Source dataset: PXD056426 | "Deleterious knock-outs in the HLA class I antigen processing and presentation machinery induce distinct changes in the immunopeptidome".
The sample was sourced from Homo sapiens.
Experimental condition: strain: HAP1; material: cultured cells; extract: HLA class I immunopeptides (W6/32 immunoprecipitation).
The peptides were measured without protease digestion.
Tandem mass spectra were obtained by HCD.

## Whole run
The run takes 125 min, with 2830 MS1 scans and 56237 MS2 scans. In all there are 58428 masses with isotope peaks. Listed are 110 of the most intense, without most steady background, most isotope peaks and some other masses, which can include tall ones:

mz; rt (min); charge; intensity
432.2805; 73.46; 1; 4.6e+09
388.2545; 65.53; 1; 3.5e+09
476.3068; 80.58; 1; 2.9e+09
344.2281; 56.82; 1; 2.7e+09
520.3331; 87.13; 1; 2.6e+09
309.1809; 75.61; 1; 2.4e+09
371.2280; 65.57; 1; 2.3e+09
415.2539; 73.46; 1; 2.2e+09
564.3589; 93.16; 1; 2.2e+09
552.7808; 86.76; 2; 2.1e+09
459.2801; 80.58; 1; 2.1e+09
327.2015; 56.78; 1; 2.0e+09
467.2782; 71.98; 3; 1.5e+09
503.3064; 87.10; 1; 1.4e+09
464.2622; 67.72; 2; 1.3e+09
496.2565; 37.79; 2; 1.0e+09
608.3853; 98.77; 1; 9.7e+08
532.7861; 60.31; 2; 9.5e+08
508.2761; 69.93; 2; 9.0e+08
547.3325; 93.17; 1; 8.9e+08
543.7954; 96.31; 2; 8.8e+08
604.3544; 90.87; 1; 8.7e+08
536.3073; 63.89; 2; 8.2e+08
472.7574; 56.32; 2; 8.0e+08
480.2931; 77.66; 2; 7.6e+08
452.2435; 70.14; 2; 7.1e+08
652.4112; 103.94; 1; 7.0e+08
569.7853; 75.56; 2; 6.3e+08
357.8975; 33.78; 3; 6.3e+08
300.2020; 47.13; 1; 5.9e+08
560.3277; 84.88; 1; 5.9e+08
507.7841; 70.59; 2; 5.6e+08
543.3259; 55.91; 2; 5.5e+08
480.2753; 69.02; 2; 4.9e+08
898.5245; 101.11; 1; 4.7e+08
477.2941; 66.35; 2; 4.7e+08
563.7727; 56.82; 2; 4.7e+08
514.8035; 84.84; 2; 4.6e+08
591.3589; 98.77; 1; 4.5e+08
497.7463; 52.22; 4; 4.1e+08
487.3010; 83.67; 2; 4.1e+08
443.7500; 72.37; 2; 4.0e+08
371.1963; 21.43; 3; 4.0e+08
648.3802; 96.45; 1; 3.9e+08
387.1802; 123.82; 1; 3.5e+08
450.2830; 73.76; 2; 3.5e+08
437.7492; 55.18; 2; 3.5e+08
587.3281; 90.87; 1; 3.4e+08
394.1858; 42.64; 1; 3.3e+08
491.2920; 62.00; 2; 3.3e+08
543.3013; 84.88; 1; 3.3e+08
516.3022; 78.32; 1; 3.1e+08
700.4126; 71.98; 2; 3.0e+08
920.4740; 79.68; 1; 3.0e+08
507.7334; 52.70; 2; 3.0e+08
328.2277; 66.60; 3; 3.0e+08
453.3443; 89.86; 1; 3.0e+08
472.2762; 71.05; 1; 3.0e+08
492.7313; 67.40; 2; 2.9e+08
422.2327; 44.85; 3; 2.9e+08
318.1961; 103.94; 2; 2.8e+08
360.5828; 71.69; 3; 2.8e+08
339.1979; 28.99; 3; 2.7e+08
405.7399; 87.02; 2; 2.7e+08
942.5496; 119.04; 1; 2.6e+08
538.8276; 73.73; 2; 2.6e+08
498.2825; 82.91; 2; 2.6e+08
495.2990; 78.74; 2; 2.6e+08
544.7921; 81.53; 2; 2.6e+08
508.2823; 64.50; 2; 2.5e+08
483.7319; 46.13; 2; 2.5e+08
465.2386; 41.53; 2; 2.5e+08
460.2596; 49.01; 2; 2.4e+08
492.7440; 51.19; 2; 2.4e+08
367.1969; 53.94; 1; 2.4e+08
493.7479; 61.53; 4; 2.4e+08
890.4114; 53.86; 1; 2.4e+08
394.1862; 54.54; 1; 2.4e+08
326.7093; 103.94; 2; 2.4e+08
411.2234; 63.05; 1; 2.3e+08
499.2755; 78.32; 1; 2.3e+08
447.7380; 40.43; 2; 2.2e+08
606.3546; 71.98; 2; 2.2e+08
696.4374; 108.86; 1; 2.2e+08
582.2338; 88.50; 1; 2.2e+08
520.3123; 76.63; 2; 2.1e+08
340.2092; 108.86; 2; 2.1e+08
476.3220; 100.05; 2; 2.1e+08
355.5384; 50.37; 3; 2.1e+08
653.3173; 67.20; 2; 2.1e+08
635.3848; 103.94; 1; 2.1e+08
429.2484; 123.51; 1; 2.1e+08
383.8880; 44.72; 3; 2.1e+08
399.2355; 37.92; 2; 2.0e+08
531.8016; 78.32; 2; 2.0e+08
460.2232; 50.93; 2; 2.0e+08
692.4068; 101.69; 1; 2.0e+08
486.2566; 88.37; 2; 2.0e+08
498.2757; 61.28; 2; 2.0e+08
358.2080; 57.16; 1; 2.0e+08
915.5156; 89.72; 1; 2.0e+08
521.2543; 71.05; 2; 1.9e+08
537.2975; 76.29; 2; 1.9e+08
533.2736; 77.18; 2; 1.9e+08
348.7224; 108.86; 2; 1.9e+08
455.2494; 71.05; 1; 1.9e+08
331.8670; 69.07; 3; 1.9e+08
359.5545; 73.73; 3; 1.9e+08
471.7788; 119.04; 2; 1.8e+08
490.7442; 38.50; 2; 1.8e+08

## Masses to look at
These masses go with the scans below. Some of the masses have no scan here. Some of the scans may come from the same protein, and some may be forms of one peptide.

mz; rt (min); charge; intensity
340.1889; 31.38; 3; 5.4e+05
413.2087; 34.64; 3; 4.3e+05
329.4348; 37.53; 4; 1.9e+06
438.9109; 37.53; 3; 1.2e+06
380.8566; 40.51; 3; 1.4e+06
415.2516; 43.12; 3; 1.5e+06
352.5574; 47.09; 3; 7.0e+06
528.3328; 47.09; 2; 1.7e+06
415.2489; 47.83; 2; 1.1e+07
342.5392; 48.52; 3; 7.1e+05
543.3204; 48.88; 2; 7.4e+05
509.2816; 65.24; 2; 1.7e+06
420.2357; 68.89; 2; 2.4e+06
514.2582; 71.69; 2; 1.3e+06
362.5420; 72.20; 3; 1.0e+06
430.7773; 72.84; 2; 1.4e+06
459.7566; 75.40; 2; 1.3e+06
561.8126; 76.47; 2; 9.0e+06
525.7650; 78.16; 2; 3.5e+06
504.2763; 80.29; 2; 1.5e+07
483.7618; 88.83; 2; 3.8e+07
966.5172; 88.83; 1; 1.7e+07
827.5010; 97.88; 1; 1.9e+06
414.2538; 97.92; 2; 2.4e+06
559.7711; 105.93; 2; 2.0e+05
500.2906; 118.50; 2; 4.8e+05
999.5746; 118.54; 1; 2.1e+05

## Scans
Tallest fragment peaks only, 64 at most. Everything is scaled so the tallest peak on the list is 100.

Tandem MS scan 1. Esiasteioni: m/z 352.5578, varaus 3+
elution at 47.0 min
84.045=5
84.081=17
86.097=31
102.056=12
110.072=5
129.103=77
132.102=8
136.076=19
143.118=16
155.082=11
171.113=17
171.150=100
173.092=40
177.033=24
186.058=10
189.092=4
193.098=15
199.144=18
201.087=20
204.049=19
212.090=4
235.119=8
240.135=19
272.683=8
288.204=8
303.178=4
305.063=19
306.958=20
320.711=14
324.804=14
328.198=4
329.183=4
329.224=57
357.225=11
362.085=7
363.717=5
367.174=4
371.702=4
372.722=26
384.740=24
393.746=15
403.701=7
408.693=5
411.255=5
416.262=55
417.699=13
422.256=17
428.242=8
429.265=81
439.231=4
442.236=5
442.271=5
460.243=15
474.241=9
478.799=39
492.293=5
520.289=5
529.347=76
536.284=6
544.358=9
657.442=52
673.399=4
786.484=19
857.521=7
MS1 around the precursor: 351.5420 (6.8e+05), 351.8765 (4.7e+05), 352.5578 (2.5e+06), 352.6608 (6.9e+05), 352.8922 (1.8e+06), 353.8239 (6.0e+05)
Peak annotations:
ion	m/z
imm E-H2O	84.045
imm K-NH3	84.081
imm L/I	86.097
imm E	102.056
y1	132.102
internal-VA-CO	143.118
internal-VA	171.113
a2	171.150
internal-AE-CO	173.092
b2	199.144
internal-AE	201.087
y2	288.204
internal-AEK	329.183
y5^2	329.224
y6^2	393.746
y3	416.262
y7^2	429.265
y8^2	478.799
y4	529.347
y5	657.442
y6	786.484
y7	857.521
Proposed sequence: VVAEKIQRI
Confidence: 0.99
Source protein: AN1-type zinc finger protein 5 (ZFAND5, O76080)

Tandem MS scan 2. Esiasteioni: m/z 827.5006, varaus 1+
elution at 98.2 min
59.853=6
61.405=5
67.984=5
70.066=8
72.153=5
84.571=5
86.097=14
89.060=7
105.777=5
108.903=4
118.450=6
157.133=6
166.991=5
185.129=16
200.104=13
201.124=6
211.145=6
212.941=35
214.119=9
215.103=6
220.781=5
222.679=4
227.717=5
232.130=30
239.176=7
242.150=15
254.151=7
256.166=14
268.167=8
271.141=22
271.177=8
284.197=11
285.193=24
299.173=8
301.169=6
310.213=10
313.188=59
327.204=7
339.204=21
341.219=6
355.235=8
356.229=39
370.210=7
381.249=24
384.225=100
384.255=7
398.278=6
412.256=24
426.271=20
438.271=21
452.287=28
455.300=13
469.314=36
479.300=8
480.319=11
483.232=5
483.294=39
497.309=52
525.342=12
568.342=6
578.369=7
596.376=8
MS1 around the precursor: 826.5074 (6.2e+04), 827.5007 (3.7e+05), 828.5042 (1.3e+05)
Peak annotations:
ion	m/z
imm L/I	86.097
a2	157.133
b2	185.129
internal-GAA	200.104
y2-H2O	214.119
y2	232.130
b3	242.150
internal-AAL	256.166
internal-ALV	284.197
a4	285.193
b4	313.188
internal-LVN	327.204
internal-AALV	355.235
a5	356.229
b5	384.225
y4-H2O	426.271
a6	469.314
b6-H2O	479.300
b6	497.309
b7-H2O	578.369
b7	596.376
Proposed sequence: ALGAALVNV
Confidence: 0.95
Source protein: Mitochondrial potassium channel ATP-binding subunit (ABCB8, Q9NUT2)

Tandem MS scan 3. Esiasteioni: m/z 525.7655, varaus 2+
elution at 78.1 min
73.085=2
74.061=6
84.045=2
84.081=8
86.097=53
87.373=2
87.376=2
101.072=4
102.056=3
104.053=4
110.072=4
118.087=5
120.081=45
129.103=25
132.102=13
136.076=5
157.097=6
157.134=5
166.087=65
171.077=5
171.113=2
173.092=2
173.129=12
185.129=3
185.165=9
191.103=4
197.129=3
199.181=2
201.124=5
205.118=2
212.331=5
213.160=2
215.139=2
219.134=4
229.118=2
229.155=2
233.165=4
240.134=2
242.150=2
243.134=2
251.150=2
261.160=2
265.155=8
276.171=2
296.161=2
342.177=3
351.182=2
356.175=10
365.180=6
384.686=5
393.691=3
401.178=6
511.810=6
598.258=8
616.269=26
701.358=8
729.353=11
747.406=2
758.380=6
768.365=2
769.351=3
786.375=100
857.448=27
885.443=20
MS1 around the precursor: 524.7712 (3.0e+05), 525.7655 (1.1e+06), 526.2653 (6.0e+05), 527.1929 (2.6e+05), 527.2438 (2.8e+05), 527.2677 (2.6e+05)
Peak annotations:
ion	m/z
imm T	74.061
imm E-H2O	84.045
imm L/I	86.097
imm E	102.056
imm F	120.081
internal-GV-CO	129.103
internal-GV	157.097
y1	166.087
internal-LG	171.113
internal-TL-H2O	197.129
internal-TL	215.139
y2	265.155
b7-H2O^2	356.175
b7^2	365.180
b8-H2O^2	384.686
b8^2	393.691
b3	401.178
b6-H2O	598.258
b6	616.269
a7	701.358
b7	729.353
a8	758.380
b8-H2O	768.365
b8-NH3	769.351
b8	786.375
a9	857.448
b9	885.443
Proposed sequence: REDGGTLGVF
Confidence: 0.99
Source protein: Kinesin-like protein KIF1A (KIF1A, Q12756) (or a close relative)

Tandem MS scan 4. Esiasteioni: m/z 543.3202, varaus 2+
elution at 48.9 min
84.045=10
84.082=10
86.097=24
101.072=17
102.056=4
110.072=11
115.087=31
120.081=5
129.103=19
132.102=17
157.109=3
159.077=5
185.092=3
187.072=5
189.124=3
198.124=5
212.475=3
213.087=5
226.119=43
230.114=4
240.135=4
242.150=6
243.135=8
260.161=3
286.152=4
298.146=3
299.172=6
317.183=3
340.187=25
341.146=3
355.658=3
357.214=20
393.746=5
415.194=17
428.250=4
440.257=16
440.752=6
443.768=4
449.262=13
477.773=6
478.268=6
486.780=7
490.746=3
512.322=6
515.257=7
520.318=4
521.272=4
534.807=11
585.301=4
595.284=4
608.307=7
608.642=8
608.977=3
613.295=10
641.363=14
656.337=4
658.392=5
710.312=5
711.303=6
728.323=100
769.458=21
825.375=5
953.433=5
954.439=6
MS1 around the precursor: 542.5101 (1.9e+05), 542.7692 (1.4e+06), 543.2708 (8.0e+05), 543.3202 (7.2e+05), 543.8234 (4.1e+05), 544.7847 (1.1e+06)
Peak annotations:
ion	m/z
imm E-H2O	84.045
imm K-NH3	84.082
imm L/I	86.097
imm Q	101.072
imm E	102.056
y1	132.102
y2	189.124
b2	286.152
y3-H2O	299.172
y3	317.183
y4-NH3	428.250
b7-H2O^2	440.257
b7-NH3^2	440.752
b7^2	449.262
b8^2	477.773
b4	512.322
p-NH3^2	534.807
b5	641.363
b6	769.458
Proposed sequence: RELLEKQGI
Confidence: 0.98
Source protein: Kinesin-like protein KIF1A (KIF1A, Q12756) (or a close relative)

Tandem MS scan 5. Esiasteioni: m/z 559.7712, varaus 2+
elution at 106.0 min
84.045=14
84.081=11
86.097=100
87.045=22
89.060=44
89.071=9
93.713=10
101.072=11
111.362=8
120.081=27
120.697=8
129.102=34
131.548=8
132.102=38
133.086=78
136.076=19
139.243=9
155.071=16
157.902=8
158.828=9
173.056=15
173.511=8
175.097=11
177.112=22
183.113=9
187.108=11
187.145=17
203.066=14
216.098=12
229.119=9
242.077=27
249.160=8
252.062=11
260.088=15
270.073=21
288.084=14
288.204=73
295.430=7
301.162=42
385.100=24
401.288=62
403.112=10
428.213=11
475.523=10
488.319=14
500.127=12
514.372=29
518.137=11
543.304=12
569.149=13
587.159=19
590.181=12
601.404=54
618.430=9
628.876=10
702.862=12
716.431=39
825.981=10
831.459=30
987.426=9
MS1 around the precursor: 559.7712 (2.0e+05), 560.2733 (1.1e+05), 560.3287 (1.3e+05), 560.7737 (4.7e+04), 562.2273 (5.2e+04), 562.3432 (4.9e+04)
Peak annotations: none
Proposed sequence: unidentified

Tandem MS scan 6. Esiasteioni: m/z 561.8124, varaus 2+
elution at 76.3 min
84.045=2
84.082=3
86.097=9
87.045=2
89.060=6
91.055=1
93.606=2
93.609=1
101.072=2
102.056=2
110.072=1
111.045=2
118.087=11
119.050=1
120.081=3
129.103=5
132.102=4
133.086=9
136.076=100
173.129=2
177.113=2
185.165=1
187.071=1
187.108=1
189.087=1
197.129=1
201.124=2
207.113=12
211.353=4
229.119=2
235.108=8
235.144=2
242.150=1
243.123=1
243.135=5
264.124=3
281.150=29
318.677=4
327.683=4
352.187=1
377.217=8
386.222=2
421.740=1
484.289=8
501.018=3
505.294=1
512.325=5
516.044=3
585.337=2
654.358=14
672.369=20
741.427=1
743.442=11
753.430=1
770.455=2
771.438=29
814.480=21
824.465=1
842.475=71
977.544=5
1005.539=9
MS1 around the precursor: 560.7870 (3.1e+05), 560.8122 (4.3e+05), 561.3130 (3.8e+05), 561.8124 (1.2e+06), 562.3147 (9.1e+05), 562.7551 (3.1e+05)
Peak annotations:
ion	m/z
imm L/I	86.097
y1	118.087
imm Y	136.076
internal-SV	187.108
internal-TS	189.087
internal-LD-CO	201.124
internal-AY-CO	207.113
internal-LD	229.119
internal-AY	235.108
y2	281.150
b6-H2O^2	327.683
y3	352.187
b7-H2O^2	377.217
b7^2	386.222
b8^2	421.740
b4	484.289
b5	585.337
b6-H2O	654.358
b6	672.369
a7	743.442
b7-H2O	753.430
b7	771.438
a8	814.480
b8-H2O	824.465
b8	842.475
a9	977.544
b9	1005.539
Proposed sequence: RVLDTSVAYV
Confidence: 0.99
Source protein: Kinesin-like protein KIF1A (KIF1A, Q12756)

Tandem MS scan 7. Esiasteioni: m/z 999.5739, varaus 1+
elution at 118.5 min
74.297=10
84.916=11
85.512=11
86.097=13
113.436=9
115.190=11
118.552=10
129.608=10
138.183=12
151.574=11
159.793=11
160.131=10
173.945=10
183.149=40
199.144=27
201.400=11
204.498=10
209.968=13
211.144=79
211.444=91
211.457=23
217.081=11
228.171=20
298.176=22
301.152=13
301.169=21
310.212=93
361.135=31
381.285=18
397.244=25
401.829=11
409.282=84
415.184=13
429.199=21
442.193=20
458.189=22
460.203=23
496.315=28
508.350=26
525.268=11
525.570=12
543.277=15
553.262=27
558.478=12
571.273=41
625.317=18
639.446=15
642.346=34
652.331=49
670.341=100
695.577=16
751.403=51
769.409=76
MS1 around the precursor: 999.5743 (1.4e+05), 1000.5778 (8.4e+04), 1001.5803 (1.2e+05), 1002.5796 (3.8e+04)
Peak annotations:
ion	m/z
imm L/I	86.097
internal-SPI	298.176
internal-PIV	310.212
b4	361.135
internal-SPIV	397.244
internal-PIVV	409.282
b5	458.189
internal-PIVVV	508.350
a6	543.277
b6-H2O	553.262
b6	571.273
y6	639.446
a7	642.346
b7-H2O	652.331
b7	670.341
b8-H2O	751.403
b8	769.409
Proposed sequence: GSESPIVVVL
Confidence: 0.99
Source protein: Signal peptidase complex catalytic subunit SEC11A (SEC11A, P67812) (or a close relative)

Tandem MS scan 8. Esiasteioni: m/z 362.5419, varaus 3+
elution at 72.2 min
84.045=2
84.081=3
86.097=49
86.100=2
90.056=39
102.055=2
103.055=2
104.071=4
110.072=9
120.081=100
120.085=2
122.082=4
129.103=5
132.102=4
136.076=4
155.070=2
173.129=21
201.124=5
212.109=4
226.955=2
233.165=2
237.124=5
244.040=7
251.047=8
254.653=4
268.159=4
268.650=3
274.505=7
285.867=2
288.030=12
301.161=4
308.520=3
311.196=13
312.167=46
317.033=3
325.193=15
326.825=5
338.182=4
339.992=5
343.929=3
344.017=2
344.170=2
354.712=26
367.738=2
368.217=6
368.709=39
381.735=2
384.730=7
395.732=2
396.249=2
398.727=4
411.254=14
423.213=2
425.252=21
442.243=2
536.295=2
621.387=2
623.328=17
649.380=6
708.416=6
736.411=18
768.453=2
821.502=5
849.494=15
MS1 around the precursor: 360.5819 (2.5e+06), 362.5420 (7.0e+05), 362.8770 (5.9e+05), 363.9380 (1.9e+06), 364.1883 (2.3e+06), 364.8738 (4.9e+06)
Peak annotations:
ion	m/z
imm E-H2O	84.045
imm L/I	86.097
y1	90.056
imm E	102.055
imm H	110.072
imm F	120.081
a2	173.129
b2	201.124
y2	237.124
b5^2	312.167
b3	338.182
b6^2	368.709
internal-HER	423.213
b7^2	425.252
internal-LHER	536.295
b5	623.328
a6	708.416
b6	736.411
a7	821.502
b7	849.494
Proposed sequence: SLHERILFA
Confidence: 0.99
Source protein: Kinesin-like protein KIF1A (KIF1A, Q12756)

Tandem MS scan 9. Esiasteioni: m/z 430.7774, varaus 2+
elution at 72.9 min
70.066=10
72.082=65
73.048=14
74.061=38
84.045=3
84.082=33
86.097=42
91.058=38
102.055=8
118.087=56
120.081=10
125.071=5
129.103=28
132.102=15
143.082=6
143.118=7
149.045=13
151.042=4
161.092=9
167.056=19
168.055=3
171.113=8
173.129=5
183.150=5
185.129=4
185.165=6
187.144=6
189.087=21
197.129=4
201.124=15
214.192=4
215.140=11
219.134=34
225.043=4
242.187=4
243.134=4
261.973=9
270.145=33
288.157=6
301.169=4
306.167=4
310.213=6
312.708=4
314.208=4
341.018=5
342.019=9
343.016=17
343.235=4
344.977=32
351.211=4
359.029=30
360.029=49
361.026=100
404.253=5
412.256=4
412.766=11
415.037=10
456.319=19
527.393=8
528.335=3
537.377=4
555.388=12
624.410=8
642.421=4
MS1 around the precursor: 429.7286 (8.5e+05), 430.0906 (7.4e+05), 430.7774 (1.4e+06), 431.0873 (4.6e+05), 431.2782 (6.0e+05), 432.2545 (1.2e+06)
Peak annotations:
ion	m/z
imm V	72.082
imm T	74.061
imm K-NH3	84.082
imm L/I	86.097
y1	118.087
y2-H2O	201.124
a2	214.192
y2	219.134
b2	242.187
y3-H2O	288.157
y3	306.167
b6-H2O^2	312.708
internal-TIV	314.208
b3	343.235
b4	456.319
a5	527.393
b5-H2O	537.377
b5	555.388
b6-H2O	624.410
b6	642.421
Proposed sequence: KLTIVSTV
Confidence: 0.99
Source protein: Septin-6 (SEPTIN6, Q14141)

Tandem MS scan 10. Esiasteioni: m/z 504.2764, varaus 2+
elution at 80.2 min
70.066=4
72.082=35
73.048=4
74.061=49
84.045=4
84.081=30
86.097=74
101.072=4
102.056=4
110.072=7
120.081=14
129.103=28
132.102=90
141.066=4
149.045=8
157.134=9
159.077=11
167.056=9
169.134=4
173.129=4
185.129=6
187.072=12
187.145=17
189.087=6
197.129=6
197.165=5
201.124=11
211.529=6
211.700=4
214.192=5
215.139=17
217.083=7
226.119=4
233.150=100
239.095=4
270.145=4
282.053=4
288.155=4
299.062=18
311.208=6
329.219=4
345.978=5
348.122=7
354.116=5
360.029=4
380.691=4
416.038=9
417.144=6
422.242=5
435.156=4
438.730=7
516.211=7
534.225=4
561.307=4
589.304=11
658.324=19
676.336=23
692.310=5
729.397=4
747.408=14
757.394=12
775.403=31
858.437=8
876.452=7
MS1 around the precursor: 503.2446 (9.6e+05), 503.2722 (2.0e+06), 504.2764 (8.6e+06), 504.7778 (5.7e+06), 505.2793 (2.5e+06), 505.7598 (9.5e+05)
Peak annotations:
ion	m/z
imm V	72.082
imm T	74.061
imm E-H2O	84.045
imm K-NH3	84.081
imm L/I	86.097
imm E	102.056
y1	132.102
internal-LS-CO	173.129
internal-SE-CO	189.087
internal-LS	201.124
a2	214.192
y2-H2O	215.139
internal-SE	217.083
y2	233.150
internal-SVT-H2O	270.145
internal-SVT	288.155
b3-H2O	311.208
b3	329.219
internal-SEM	348.122
internal-SEMS	435.156
b8^2	438.730
a5	561.307
b5	589.304
b6-H2O	658.324
b6	676.336
a7	747.408
b7-H2O	757.394
b7	775.403
b8-H2O	858.437
b8	876.452
Proposed sequence: KLSEMSVTL
Confidence: 0.99
Source protein: Kinesin-like protein KIF1A (KIF1A, Q12756)

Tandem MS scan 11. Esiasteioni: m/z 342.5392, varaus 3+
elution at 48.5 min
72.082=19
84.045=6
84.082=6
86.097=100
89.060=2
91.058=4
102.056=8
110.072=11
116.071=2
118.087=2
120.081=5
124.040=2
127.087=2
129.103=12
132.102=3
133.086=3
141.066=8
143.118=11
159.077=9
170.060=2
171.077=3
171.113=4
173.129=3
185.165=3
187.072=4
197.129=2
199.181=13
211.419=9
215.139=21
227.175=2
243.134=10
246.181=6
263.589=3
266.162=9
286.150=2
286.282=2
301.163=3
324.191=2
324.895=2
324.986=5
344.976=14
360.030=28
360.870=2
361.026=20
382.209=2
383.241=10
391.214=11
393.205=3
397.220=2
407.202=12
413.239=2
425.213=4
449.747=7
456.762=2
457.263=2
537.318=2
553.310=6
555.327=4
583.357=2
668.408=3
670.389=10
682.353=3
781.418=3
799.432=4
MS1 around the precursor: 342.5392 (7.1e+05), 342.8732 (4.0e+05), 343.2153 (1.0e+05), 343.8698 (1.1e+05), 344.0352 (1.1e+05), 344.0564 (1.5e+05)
Peak annotations:
ion	m/z
imm V	72.082
imm E-H2O	84.045
imm K-NH3	84.082
imm L/I	86.097
imm E	102.056
imm H	110.072
y1	118.087
a2	199.181
internal-LE-CO	215.139
b2	227.175
internal-LE	243.134
y2	246.181
internal-HK	266.162
y3	383.241
y7-H2O^2	391.214
internal-SSLH	425.213
y8^2	456.762
y8^2 M+1	457.263
y5	583.357
y6	670.389
y7-H2O	781.418
y7	799.432
Proposed sequence: ILESSLHKV
Confidence: 0.99
Source protein: Breast cancer type 2 susceptibility protein (BRCA2, P51587)

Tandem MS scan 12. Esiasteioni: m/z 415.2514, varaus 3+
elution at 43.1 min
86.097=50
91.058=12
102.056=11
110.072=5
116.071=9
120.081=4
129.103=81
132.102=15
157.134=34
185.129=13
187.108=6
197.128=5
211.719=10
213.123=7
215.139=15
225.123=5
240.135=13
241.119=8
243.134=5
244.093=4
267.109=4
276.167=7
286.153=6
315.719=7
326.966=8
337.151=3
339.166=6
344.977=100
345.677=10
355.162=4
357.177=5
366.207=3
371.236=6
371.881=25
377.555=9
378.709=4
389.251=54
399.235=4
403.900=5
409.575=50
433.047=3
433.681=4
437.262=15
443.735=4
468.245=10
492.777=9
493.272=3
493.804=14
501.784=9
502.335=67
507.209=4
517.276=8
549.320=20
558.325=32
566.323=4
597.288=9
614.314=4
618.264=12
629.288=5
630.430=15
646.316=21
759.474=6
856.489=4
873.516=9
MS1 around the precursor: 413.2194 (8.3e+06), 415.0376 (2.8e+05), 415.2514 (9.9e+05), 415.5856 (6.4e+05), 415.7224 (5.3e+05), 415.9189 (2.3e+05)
Peak annotations:
ion	m/z
imm L/I	86.097
imm E	102.056
y1	132.102
internal-IT-H2O	197.128
internal-IT	215.139
internal-EL-H2O	225.123
b2-H2O	240.135
b2-NH3	241.119
internal-EL	243.134
internal-NE	244.093
y5^2	315.719
internal-ELN-H2O	339.166
internal-ELN	357.177
y3-H2O	371.236
y3	389.251
p-NH3^3	409.575
y7^2	437.262
b4-NH3	468.245
y8^2	493.804
y4	502.335
y9-H2O^2	549.320
y9^2	558.325
b5-NH3	597.288
b5	614.314
y5	630.430
y6	759.474
y7-NH3	856.489
y7	873.516
Proposed sequence: KELNEKITRL
Confidence: 0.99
Source protein: Desmoplakin (DSP, P15924)

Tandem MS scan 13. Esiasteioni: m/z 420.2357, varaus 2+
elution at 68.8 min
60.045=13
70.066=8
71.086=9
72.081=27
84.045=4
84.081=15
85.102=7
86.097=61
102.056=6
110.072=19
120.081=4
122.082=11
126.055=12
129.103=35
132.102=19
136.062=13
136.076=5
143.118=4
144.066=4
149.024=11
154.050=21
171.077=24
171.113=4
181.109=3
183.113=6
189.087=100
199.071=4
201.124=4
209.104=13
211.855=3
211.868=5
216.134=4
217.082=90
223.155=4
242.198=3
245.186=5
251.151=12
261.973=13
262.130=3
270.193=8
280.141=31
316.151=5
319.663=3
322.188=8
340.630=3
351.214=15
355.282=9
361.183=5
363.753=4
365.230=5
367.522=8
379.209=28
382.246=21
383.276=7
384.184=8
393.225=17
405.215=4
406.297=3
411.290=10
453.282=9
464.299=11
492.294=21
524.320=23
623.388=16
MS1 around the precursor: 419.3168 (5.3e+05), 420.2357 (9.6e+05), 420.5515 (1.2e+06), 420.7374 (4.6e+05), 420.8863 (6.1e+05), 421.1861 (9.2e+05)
Peak annotations:
ion	m/z
a1	60.045
imm V	72.081
imm E-H2O	84.045
imm L/I	86.097
imm E	102.056
imm H	110.072
y1	132.102
internal-VA-CO	143.118
internal-VA	171.113
internal-AH-CO	181.109
a2	189.087
b2-H2O	199.071
internal-AH	209.104
b2	217.082
internal-HL-CO	223.155
y2	245.186
internal-HL	251.151
internal-AAH	280.141
b3	316.151
internal-AHL	322.188
internal-VAAH	379.209
y3	382.246
internal-AAHL	393.225
y4	453.282
y5	524.320
y6	623.388
Proposed sequence: SEVAAHLL
Confidence: 0.95
Source protein: Serine/threonine-protein kinase 36 (STK36, Q9NRP7)

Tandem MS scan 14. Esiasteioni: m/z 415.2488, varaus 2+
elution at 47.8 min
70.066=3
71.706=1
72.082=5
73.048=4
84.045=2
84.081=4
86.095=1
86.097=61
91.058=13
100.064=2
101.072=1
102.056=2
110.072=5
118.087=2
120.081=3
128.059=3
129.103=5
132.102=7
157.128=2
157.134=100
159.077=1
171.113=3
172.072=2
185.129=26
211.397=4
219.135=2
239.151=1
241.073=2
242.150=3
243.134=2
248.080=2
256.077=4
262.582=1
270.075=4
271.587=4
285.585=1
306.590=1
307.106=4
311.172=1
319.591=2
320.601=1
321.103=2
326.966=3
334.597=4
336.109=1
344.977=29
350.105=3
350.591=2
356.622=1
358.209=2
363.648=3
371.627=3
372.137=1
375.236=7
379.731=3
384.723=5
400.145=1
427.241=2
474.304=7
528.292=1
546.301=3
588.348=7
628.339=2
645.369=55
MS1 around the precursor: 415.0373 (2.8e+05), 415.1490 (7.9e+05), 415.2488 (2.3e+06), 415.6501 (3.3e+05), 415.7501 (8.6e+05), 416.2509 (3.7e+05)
Peak annotations:
ion	m/z
imm V	72.082
imm L/I	86.097
y1	118.087
a2	157.134
internal-LG	171.113
internal-GN	172.072
b2	185.129
y2	219.135
b3	242.150
y3-NH3	358.209
y3	375.236
y7^2	379.731
internal-GNVR	427.241
y4	474.304
y5	588.348
y6-NH3	628.339
y6	645.369
Proposed sequence: ALGNVRTV
Confidence: 0.99
Source protein: Mitochondrial potassium channel ATP-binding subunit (ABCB8, Q9NUT2)

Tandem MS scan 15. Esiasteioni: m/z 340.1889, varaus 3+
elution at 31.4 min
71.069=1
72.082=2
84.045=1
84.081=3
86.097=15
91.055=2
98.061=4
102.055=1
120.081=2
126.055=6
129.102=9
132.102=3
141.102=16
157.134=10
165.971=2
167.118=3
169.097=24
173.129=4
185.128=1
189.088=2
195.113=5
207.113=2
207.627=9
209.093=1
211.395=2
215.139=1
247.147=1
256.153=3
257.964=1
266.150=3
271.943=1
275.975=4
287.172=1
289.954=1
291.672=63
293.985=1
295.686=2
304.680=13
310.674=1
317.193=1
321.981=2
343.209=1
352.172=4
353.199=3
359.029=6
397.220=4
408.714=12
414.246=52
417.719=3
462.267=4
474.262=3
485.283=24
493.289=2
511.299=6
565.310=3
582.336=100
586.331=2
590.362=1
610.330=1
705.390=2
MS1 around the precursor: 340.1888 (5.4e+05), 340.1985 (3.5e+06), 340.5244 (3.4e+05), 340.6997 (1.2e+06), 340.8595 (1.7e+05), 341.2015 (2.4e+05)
Peak annotations:
ion	m/z
imm E-H2O	84.045
imm K-NH3	84.081
imm L/I	86.097
imm E	102.055
y1	132.102
a2	157.134
b2-H2O	167.118
b2	185.128
y5-NH3^2	287.172
y5^2	295.686
y6^2	353.199
y7-H2O^2	408.714
y7^2	417.719
y4	462.267
y8^2	474.262
y5	590.362
y6	705.390
Proposed sequence: AIEDKSRSL
Confidence: 0.90
Source protein: Desmoplakin (DSP, P15924)

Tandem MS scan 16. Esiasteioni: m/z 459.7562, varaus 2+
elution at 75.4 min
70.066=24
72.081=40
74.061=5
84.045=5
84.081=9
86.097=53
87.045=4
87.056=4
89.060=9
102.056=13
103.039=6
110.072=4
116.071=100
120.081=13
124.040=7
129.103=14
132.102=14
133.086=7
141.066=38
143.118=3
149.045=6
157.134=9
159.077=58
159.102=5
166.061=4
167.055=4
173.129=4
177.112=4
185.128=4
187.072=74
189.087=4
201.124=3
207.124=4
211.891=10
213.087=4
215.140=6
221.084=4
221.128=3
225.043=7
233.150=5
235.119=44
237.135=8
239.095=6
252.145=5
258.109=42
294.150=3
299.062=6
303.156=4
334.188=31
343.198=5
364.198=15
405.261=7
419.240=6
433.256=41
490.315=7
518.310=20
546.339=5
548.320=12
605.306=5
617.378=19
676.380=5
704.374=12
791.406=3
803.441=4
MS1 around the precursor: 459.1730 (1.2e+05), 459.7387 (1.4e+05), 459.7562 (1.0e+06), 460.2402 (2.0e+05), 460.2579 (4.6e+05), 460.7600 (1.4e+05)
Peak annotations:
ion	m/z
imm P	70.066
imm V	72.081
imm E-H2O	84.045
imm L/I	86.097
imm E	102.056
imm H	110.072
y1	116.071
internal-AL-CO	157.134
a2	159.077
internal-AL	185.128
b2	187.072
internal-PH-CO	207.124
y2	215.140
internal-PH	235.119
internal-HV	237.135
b3	258.109
b6-H2O^2	294.150
b6^2	303.156
internal-PHV	334.188
internal-ALPH	419.240
y4-H2O	433.256
y5	548.320
b6	605.306
a7	676.380
b7	704.374
b8	803.441
Proposed sequence: GEALPHVVP
Confidence: 0.99
Source protein: Dynein axonemal assembly factor 5 (DNAAF5, Q86Y56)

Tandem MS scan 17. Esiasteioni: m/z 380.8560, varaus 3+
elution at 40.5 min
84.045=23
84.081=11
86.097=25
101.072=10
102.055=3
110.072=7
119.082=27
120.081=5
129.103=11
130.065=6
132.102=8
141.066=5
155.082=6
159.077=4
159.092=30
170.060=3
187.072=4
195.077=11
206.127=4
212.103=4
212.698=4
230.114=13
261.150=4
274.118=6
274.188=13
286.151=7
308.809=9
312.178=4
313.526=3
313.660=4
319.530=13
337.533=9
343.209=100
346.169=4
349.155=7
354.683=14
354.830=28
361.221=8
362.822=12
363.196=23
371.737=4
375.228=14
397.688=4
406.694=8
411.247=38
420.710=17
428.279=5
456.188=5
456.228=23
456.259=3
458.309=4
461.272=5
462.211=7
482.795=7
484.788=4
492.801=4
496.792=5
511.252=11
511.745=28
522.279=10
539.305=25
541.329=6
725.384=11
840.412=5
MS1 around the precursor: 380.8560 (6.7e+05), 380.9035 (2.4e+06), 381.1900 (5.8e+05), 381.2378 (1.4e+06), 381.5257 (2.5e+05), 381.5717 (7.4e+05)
Peak annotations:
ion	m/z
imm Q-NH3	84.045
imm Q	101.072
imm H	110.072
imm W	159.092
y3^2	206.127
b2-H2O	212.103
b2	230.114
y2	274.188
y5-NH3^2	354.683
y5^2	363.196
y3	411.247
y6^2	420.710
y7^2	456.228
y8-H2O^2	511.252
y8-NH3^2	511.745
y4-NH3	522.279
y4	539.305
y5	725.384
y6	840.412
Proposed sequence: TQADWQHRV
Confidence: 0.99
Source protein: Alpha-ketoglutarate-dependent dioxygenase alkB homolog 3 (ALKBH3, Q96Q83)

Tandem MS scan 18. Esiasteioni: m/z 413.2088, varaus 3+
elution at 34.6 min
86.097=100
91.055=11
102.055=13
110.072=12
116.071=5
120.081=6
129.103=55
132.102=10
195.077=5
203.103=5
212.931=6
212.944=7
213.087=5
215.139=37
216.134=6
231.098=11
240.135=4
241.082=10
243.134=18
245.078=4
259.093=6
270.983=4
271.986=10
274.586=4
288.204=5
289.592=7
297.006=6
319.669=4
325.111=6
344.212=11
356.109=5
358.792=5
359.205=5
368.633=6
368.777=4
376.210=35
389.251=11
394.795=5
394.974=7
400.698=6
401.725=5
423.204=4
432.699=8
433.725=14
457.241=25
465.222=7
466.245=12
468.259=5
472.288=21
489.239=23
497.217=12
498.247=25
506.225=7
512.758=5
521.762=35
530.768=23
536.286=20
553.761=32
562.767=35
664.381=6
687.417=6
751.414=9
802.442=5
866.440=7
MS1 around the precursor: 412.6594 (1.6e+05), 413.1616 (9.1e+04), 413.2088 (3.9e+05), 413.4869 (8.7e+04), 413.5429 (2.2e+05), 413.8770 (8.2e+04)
Peak annotations:
ion	m/z
imm L/I	86.097
imm E	102.055
y1	132.102
a2	215.139
internal-SK	216.134
internal-EE-CO	231.098
internal-EE-H2O	241.082
b2	243.134
internal-ED	245.078
internal-EE	259.093
y2	288.204
y6-CH4SO^2	344.212
y6^2	376.210
y3	389.251
y7-CH4SO^2	401.725
y7^2	433.725
y8-CH4SO^2	466.245
y4-CH4SO	472.288
y8-H2O^2	489.239
y8^2	498.247
y9-CH4SO^2	530.768
y4	536.286
b9^2	553.761
y9^2	562.767
y5	664.381
y6-CH4SO	687.417
y6	751.414
y7-CH4SO	802.442
y7	866.440
Proposed sequence: LEEDSKM[+15.9949]TRL
Confidence: 0.99
Source protein: Dynein axonemal assembly factor 5 (DNAAF5, Q86Y56)

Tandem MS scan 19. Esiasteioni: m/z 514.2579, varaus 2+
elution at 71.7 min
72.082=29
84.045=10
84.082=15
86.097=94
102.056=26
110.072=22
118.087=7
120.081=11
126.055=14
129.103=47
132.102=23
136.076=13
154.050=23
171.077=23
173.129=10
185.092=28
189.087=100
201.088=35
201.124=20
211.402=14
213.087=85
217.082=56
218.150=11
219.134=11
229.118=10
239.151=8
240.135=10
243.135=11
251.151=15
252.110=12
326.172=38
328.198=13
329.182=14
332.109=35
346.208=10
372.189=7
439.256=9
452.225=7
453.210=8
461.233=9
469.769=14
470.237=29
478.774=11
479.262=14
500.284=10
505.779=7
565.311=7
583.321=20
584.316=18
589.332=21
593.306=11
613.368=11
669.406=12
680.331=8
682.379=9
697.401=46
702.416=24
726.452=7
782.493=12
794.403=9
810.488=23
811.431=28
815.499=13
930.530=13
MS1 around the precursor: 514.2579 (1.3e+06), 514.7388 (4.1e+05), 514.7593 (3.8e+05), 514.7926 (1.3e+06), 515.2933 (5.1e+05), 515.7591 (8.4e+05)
Peak annotations:
ion	m/z
imm E-H2O	84.045
imm L/I	86.097
imm E	102.056
imm H	110.072
y1	132.102
a2	189.087
y2-H2O	201.124
b2	217.082
y2	219.134
b3	332.109
y4-H2O	452.225
y4-NH3	453.210
y4	470.237
internal-DILH	479.262
y5-H2O	565.311
y5	583.321
y7-NH3	794.403
y7	811.431
Proposed sequence: SEDILHNSL
Confidence: 0.99
Source protein: Breast cancer type 2 susceptibility protein (BRCA2, P51587)

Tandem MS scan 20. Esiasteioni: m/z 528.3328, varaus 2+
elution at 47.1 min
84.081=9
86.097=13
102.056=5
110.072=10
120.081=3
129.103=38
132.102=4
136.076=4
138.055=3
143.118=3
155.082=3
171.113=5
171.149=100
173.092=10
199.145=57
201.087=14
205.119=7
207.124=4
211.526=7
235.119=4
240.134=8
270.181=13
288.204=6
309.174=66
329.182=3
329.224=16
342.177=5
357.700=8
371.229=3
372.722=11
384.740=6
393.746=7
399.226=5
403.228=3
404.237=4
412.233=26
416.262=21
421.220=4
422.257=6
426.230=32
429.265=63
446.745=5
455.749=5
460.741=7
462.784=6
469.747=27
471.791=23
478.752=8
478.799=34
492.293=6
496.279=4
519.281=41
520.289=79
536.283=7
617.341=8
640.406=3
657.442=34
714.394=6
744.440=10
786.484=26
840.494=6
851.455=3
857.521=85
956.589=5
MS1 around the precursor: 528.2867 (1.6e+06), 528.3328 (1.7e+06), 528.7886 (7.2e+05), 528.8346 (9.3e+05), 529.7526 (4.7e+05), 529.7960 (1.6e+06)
The same neutral mass as scan 1, in a different charge state and at about the same time. The peaks in common include that scan's y3, y5, y5^2, y6, y6^2, y7, y7^2 and y8^2.
Peak annotations:
ion	m/z
imm K-NH3	84.081
imm L/I	86.097
imm E	102.056
y1	132.102
internal-VA-CO	143.118
internal-VA	171.113
a2	171.149
internal-AE-CO	173.092
b2	199.145
internal-AE	201.087
b3	270.181
y2	288.204
internal-AEK	329.182
y5^2	329.224
a4	371.229
y6^2	393.746
b4	399.226
y3	416.262
y7^2	429.265
b8^2	462.784
y8^2	478.799
b6	640.406
y5	657.442
y6	786.484
y7-NH3	840.494
y7	857.521
y8	956.589
Proposed sequence: VVAEKIQRI
Confidence: 0.99
Source protein: AN1-type zinc finger protein 5 (ZFAND5, O76080)
Likely also present: RLSYPPHSV, 2+, precursor 528.29. Ions: y2 205.119, y3 342.177, b4 520.289, y5 536.283, b5 617.341, b6 714.394, b7 851.455

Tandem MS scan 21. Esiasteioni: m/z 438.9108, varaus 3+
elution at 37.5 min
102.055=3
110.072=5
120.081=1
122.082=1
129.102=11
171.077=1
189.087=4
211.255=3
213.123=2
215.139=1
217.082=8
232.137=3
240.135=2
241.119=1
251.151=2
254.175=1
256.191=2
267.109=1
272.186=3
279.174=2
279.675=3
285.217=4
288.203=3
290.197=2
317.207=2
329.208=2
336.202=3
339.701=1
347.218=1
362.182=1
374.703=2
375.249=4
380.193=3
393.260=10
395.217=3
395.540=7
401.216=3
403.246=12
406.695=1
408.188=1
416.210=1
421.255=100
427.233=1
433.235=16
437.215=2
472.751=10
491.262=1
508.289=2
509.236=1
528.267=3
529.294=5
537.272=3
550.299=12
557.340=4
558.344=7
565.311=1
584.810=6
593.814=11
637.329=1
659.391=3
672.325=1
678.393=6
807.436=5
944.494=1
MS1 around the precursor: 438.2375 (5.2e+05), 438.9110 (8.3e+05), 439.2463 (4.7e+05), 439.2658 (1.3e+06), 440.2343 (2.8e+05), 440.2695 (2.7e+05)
Peak annotations:
ion	m/z
imm E	102.055
imm H	110.072
imm F	120.081
b2-H2O	240.135
b2-NH3	241.119
y2	288.203
y5^2	339.701
internal-ELH-H2O	362.182
b6-NH3^2	374.703
internal-ELH	380.193
y6-H2O^2	395.217
p-NH3^3	433.235
y7^2	472.751
b4-NH3	491.262
b4	508.289
internal-ELHE	509.236
y8^2	529.294
y4	550.299
y9-H2O^2	584.810
y9^2	593.814
b5	637.329
y5	678.393
y6	807.436
y7	944.494
Proposed sequence: KELHEKFDRL
Confidence: 0.99
Source protein: Septin-6 (SEPTIN6, Q14141)

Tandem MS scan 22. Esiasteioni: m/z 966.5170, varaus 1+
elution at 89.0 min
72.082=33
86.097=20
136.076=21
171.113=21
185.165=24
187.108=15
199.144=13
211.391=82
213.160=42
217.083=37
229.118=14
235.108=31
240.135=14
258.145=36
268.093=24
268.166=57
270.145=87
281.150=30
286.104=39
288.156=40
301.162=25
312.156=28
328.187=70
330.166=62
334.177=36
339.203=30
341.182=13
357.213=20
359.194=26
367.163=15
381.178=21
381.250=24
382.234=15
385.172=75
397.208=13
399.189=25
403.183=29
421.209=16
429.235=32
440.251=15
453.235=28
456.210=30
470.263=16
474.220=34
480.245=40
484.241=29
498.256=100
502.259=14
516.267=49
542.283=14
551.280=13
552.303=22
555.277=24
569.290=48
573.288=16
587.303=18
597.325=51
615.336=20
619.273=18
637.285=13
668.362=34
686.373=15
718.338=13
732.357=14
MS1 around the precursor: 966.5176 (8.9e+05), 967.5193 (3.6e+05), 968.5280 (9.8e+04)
Compared with scan 6, the neutral mass is about 156.10 Da lighter. Recurring here: that scan's y2. Shifted by that mass: scan 6's b4 to 328.187 (b3 here), b5 to 429.235 (b4 here), b6 to 516.267 (b5 here), b7 to 615.336 (b6 here), b8 to 686.373 (b7 here).
Peak annotations:
ion	m/z
imm V	72.082
imm L/I	86.097
imm Y	136.076
a2	185.165
b2	213.160
internal-SVA-H2O	240.135
internal-SVA	258.145
internal-TSV-H2O	270.145
y2	281.150
internal-TSV	288.156
internal-LDT-H2O	312.156
b3	328.187
internal-LDT	330.166
y3-H2O	334.177
internal-TSVA	359.194
internal-DTSV	403.183
internal-SVAY	421.209
b4	429.235
b5-H2O	498.256
b5	516.267
b6-H2O	597.325
b6	615.336
b7-H2O	668.362
b7	686.373
Proposed sequence: VLDTSVAYV
Confidence: 0.99
Source protein: Kinesin-like protein KIF1A (KIF1A, Q12756)

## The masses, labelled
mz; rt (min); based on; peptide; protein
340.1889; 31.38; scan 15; AIEDKSRSL; DSP
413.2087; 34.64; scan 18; LEEDSKM[+15.9949]TRL; DNAAF5
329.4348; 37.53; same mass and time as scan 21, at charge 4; KELHEKFDRL; SEPTIN6
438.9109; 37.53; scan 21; KELHEKFDRL; SEPTIN6
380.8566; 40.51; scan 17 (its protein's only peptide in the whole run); TQADWQHRV; ALKBH3 (rests on one peptide)
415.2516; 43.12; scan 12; KELNEKITRL; DSP
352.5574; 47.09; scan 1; VVAEKIQRI; ZFAND5
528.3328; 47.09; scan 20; VVAEKIQRI; ZFAND5
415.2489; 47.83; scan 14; ALGNVRTV; ABCB8
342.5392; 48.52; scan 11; ILESSLHKV; BRCA2
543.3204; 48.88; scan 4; RELLEKQGI; KIF1A (or a close relative)
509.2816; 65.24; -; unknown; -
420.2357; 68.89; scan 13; SEVAAHLL; STK36
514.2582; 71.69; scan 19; SEDILHNSL; BRCA2
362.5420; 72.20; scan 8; SLHERILFA; KIF1A
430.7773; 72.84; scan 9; KLTIVSTV; SEPTIN6
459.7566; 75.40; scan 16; GEALPHVVP; DNAAF5
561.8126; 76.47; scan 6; RVLDTSVAYV; KIF1A
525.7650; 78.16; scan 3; REDGGTLGVF; KIF1A (or a close relative)
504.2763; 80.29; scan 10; KLSEMSVTL; KIF1A
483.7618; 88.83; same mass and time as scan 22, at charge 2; VLDTSVAYV; KIF1A
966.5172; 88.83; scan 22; VLDTSVAYV; KIF1A
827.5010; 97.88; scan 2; ALGAALVNV; ABCB8
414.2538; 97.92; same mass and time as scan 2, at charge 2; ALGAALVNV; ABCB8
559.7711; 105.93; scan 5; unknown; -
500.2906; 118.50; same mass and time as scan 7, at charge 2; GSESPIVVVL; SEC11A (or a close relative)
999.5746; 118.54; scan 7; GSESPIVVVL; SEC11A (or a close relative)

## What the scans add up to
- Scans 2 and 14: 2 peptides of Mitochondrial potassium channel ATP-binding subunit (ABCB8, Q9NUT2). These scans cover residues 155-163 and 337-344 of its 735 residues.
- Scans 3, 4, 6, 8, 10 and 22: 6 peptides of Kinesin-like protein KIF1A (KIF1A, Q12756). These scans cover residues 419-427, 477-486, 624-632, 1346-1355 and 1480-1488 of its 1690 residues. 2 of the peptides could also come from a close relative.
- Scans 9 and 21: 2 peptides of Septin-6 (SEPTIN6, Q14141). These scans cover residues 96-103 and 362-371 of its 434 residues.
- Scans 11 and 19: 2 peptides of Breast cancer type 2 susceptibility protein (BRCA2, P51587). These scans cover residues 1900-1908 and 2068-2076 of its 3418 residues.
- Scans 12 and 15: 2 peptides of Desmoplakin (DSP, P15924). These scans cover residues 1105-1114 and 1688-1696 of its 2871 residues.
- Scans 16 and 18: 2 peptides of Dynein axonemal assembly factor 5 (DNAAF5, Q86Y56). These scans cover residues 599-607 and 710-719 of its 855 residues.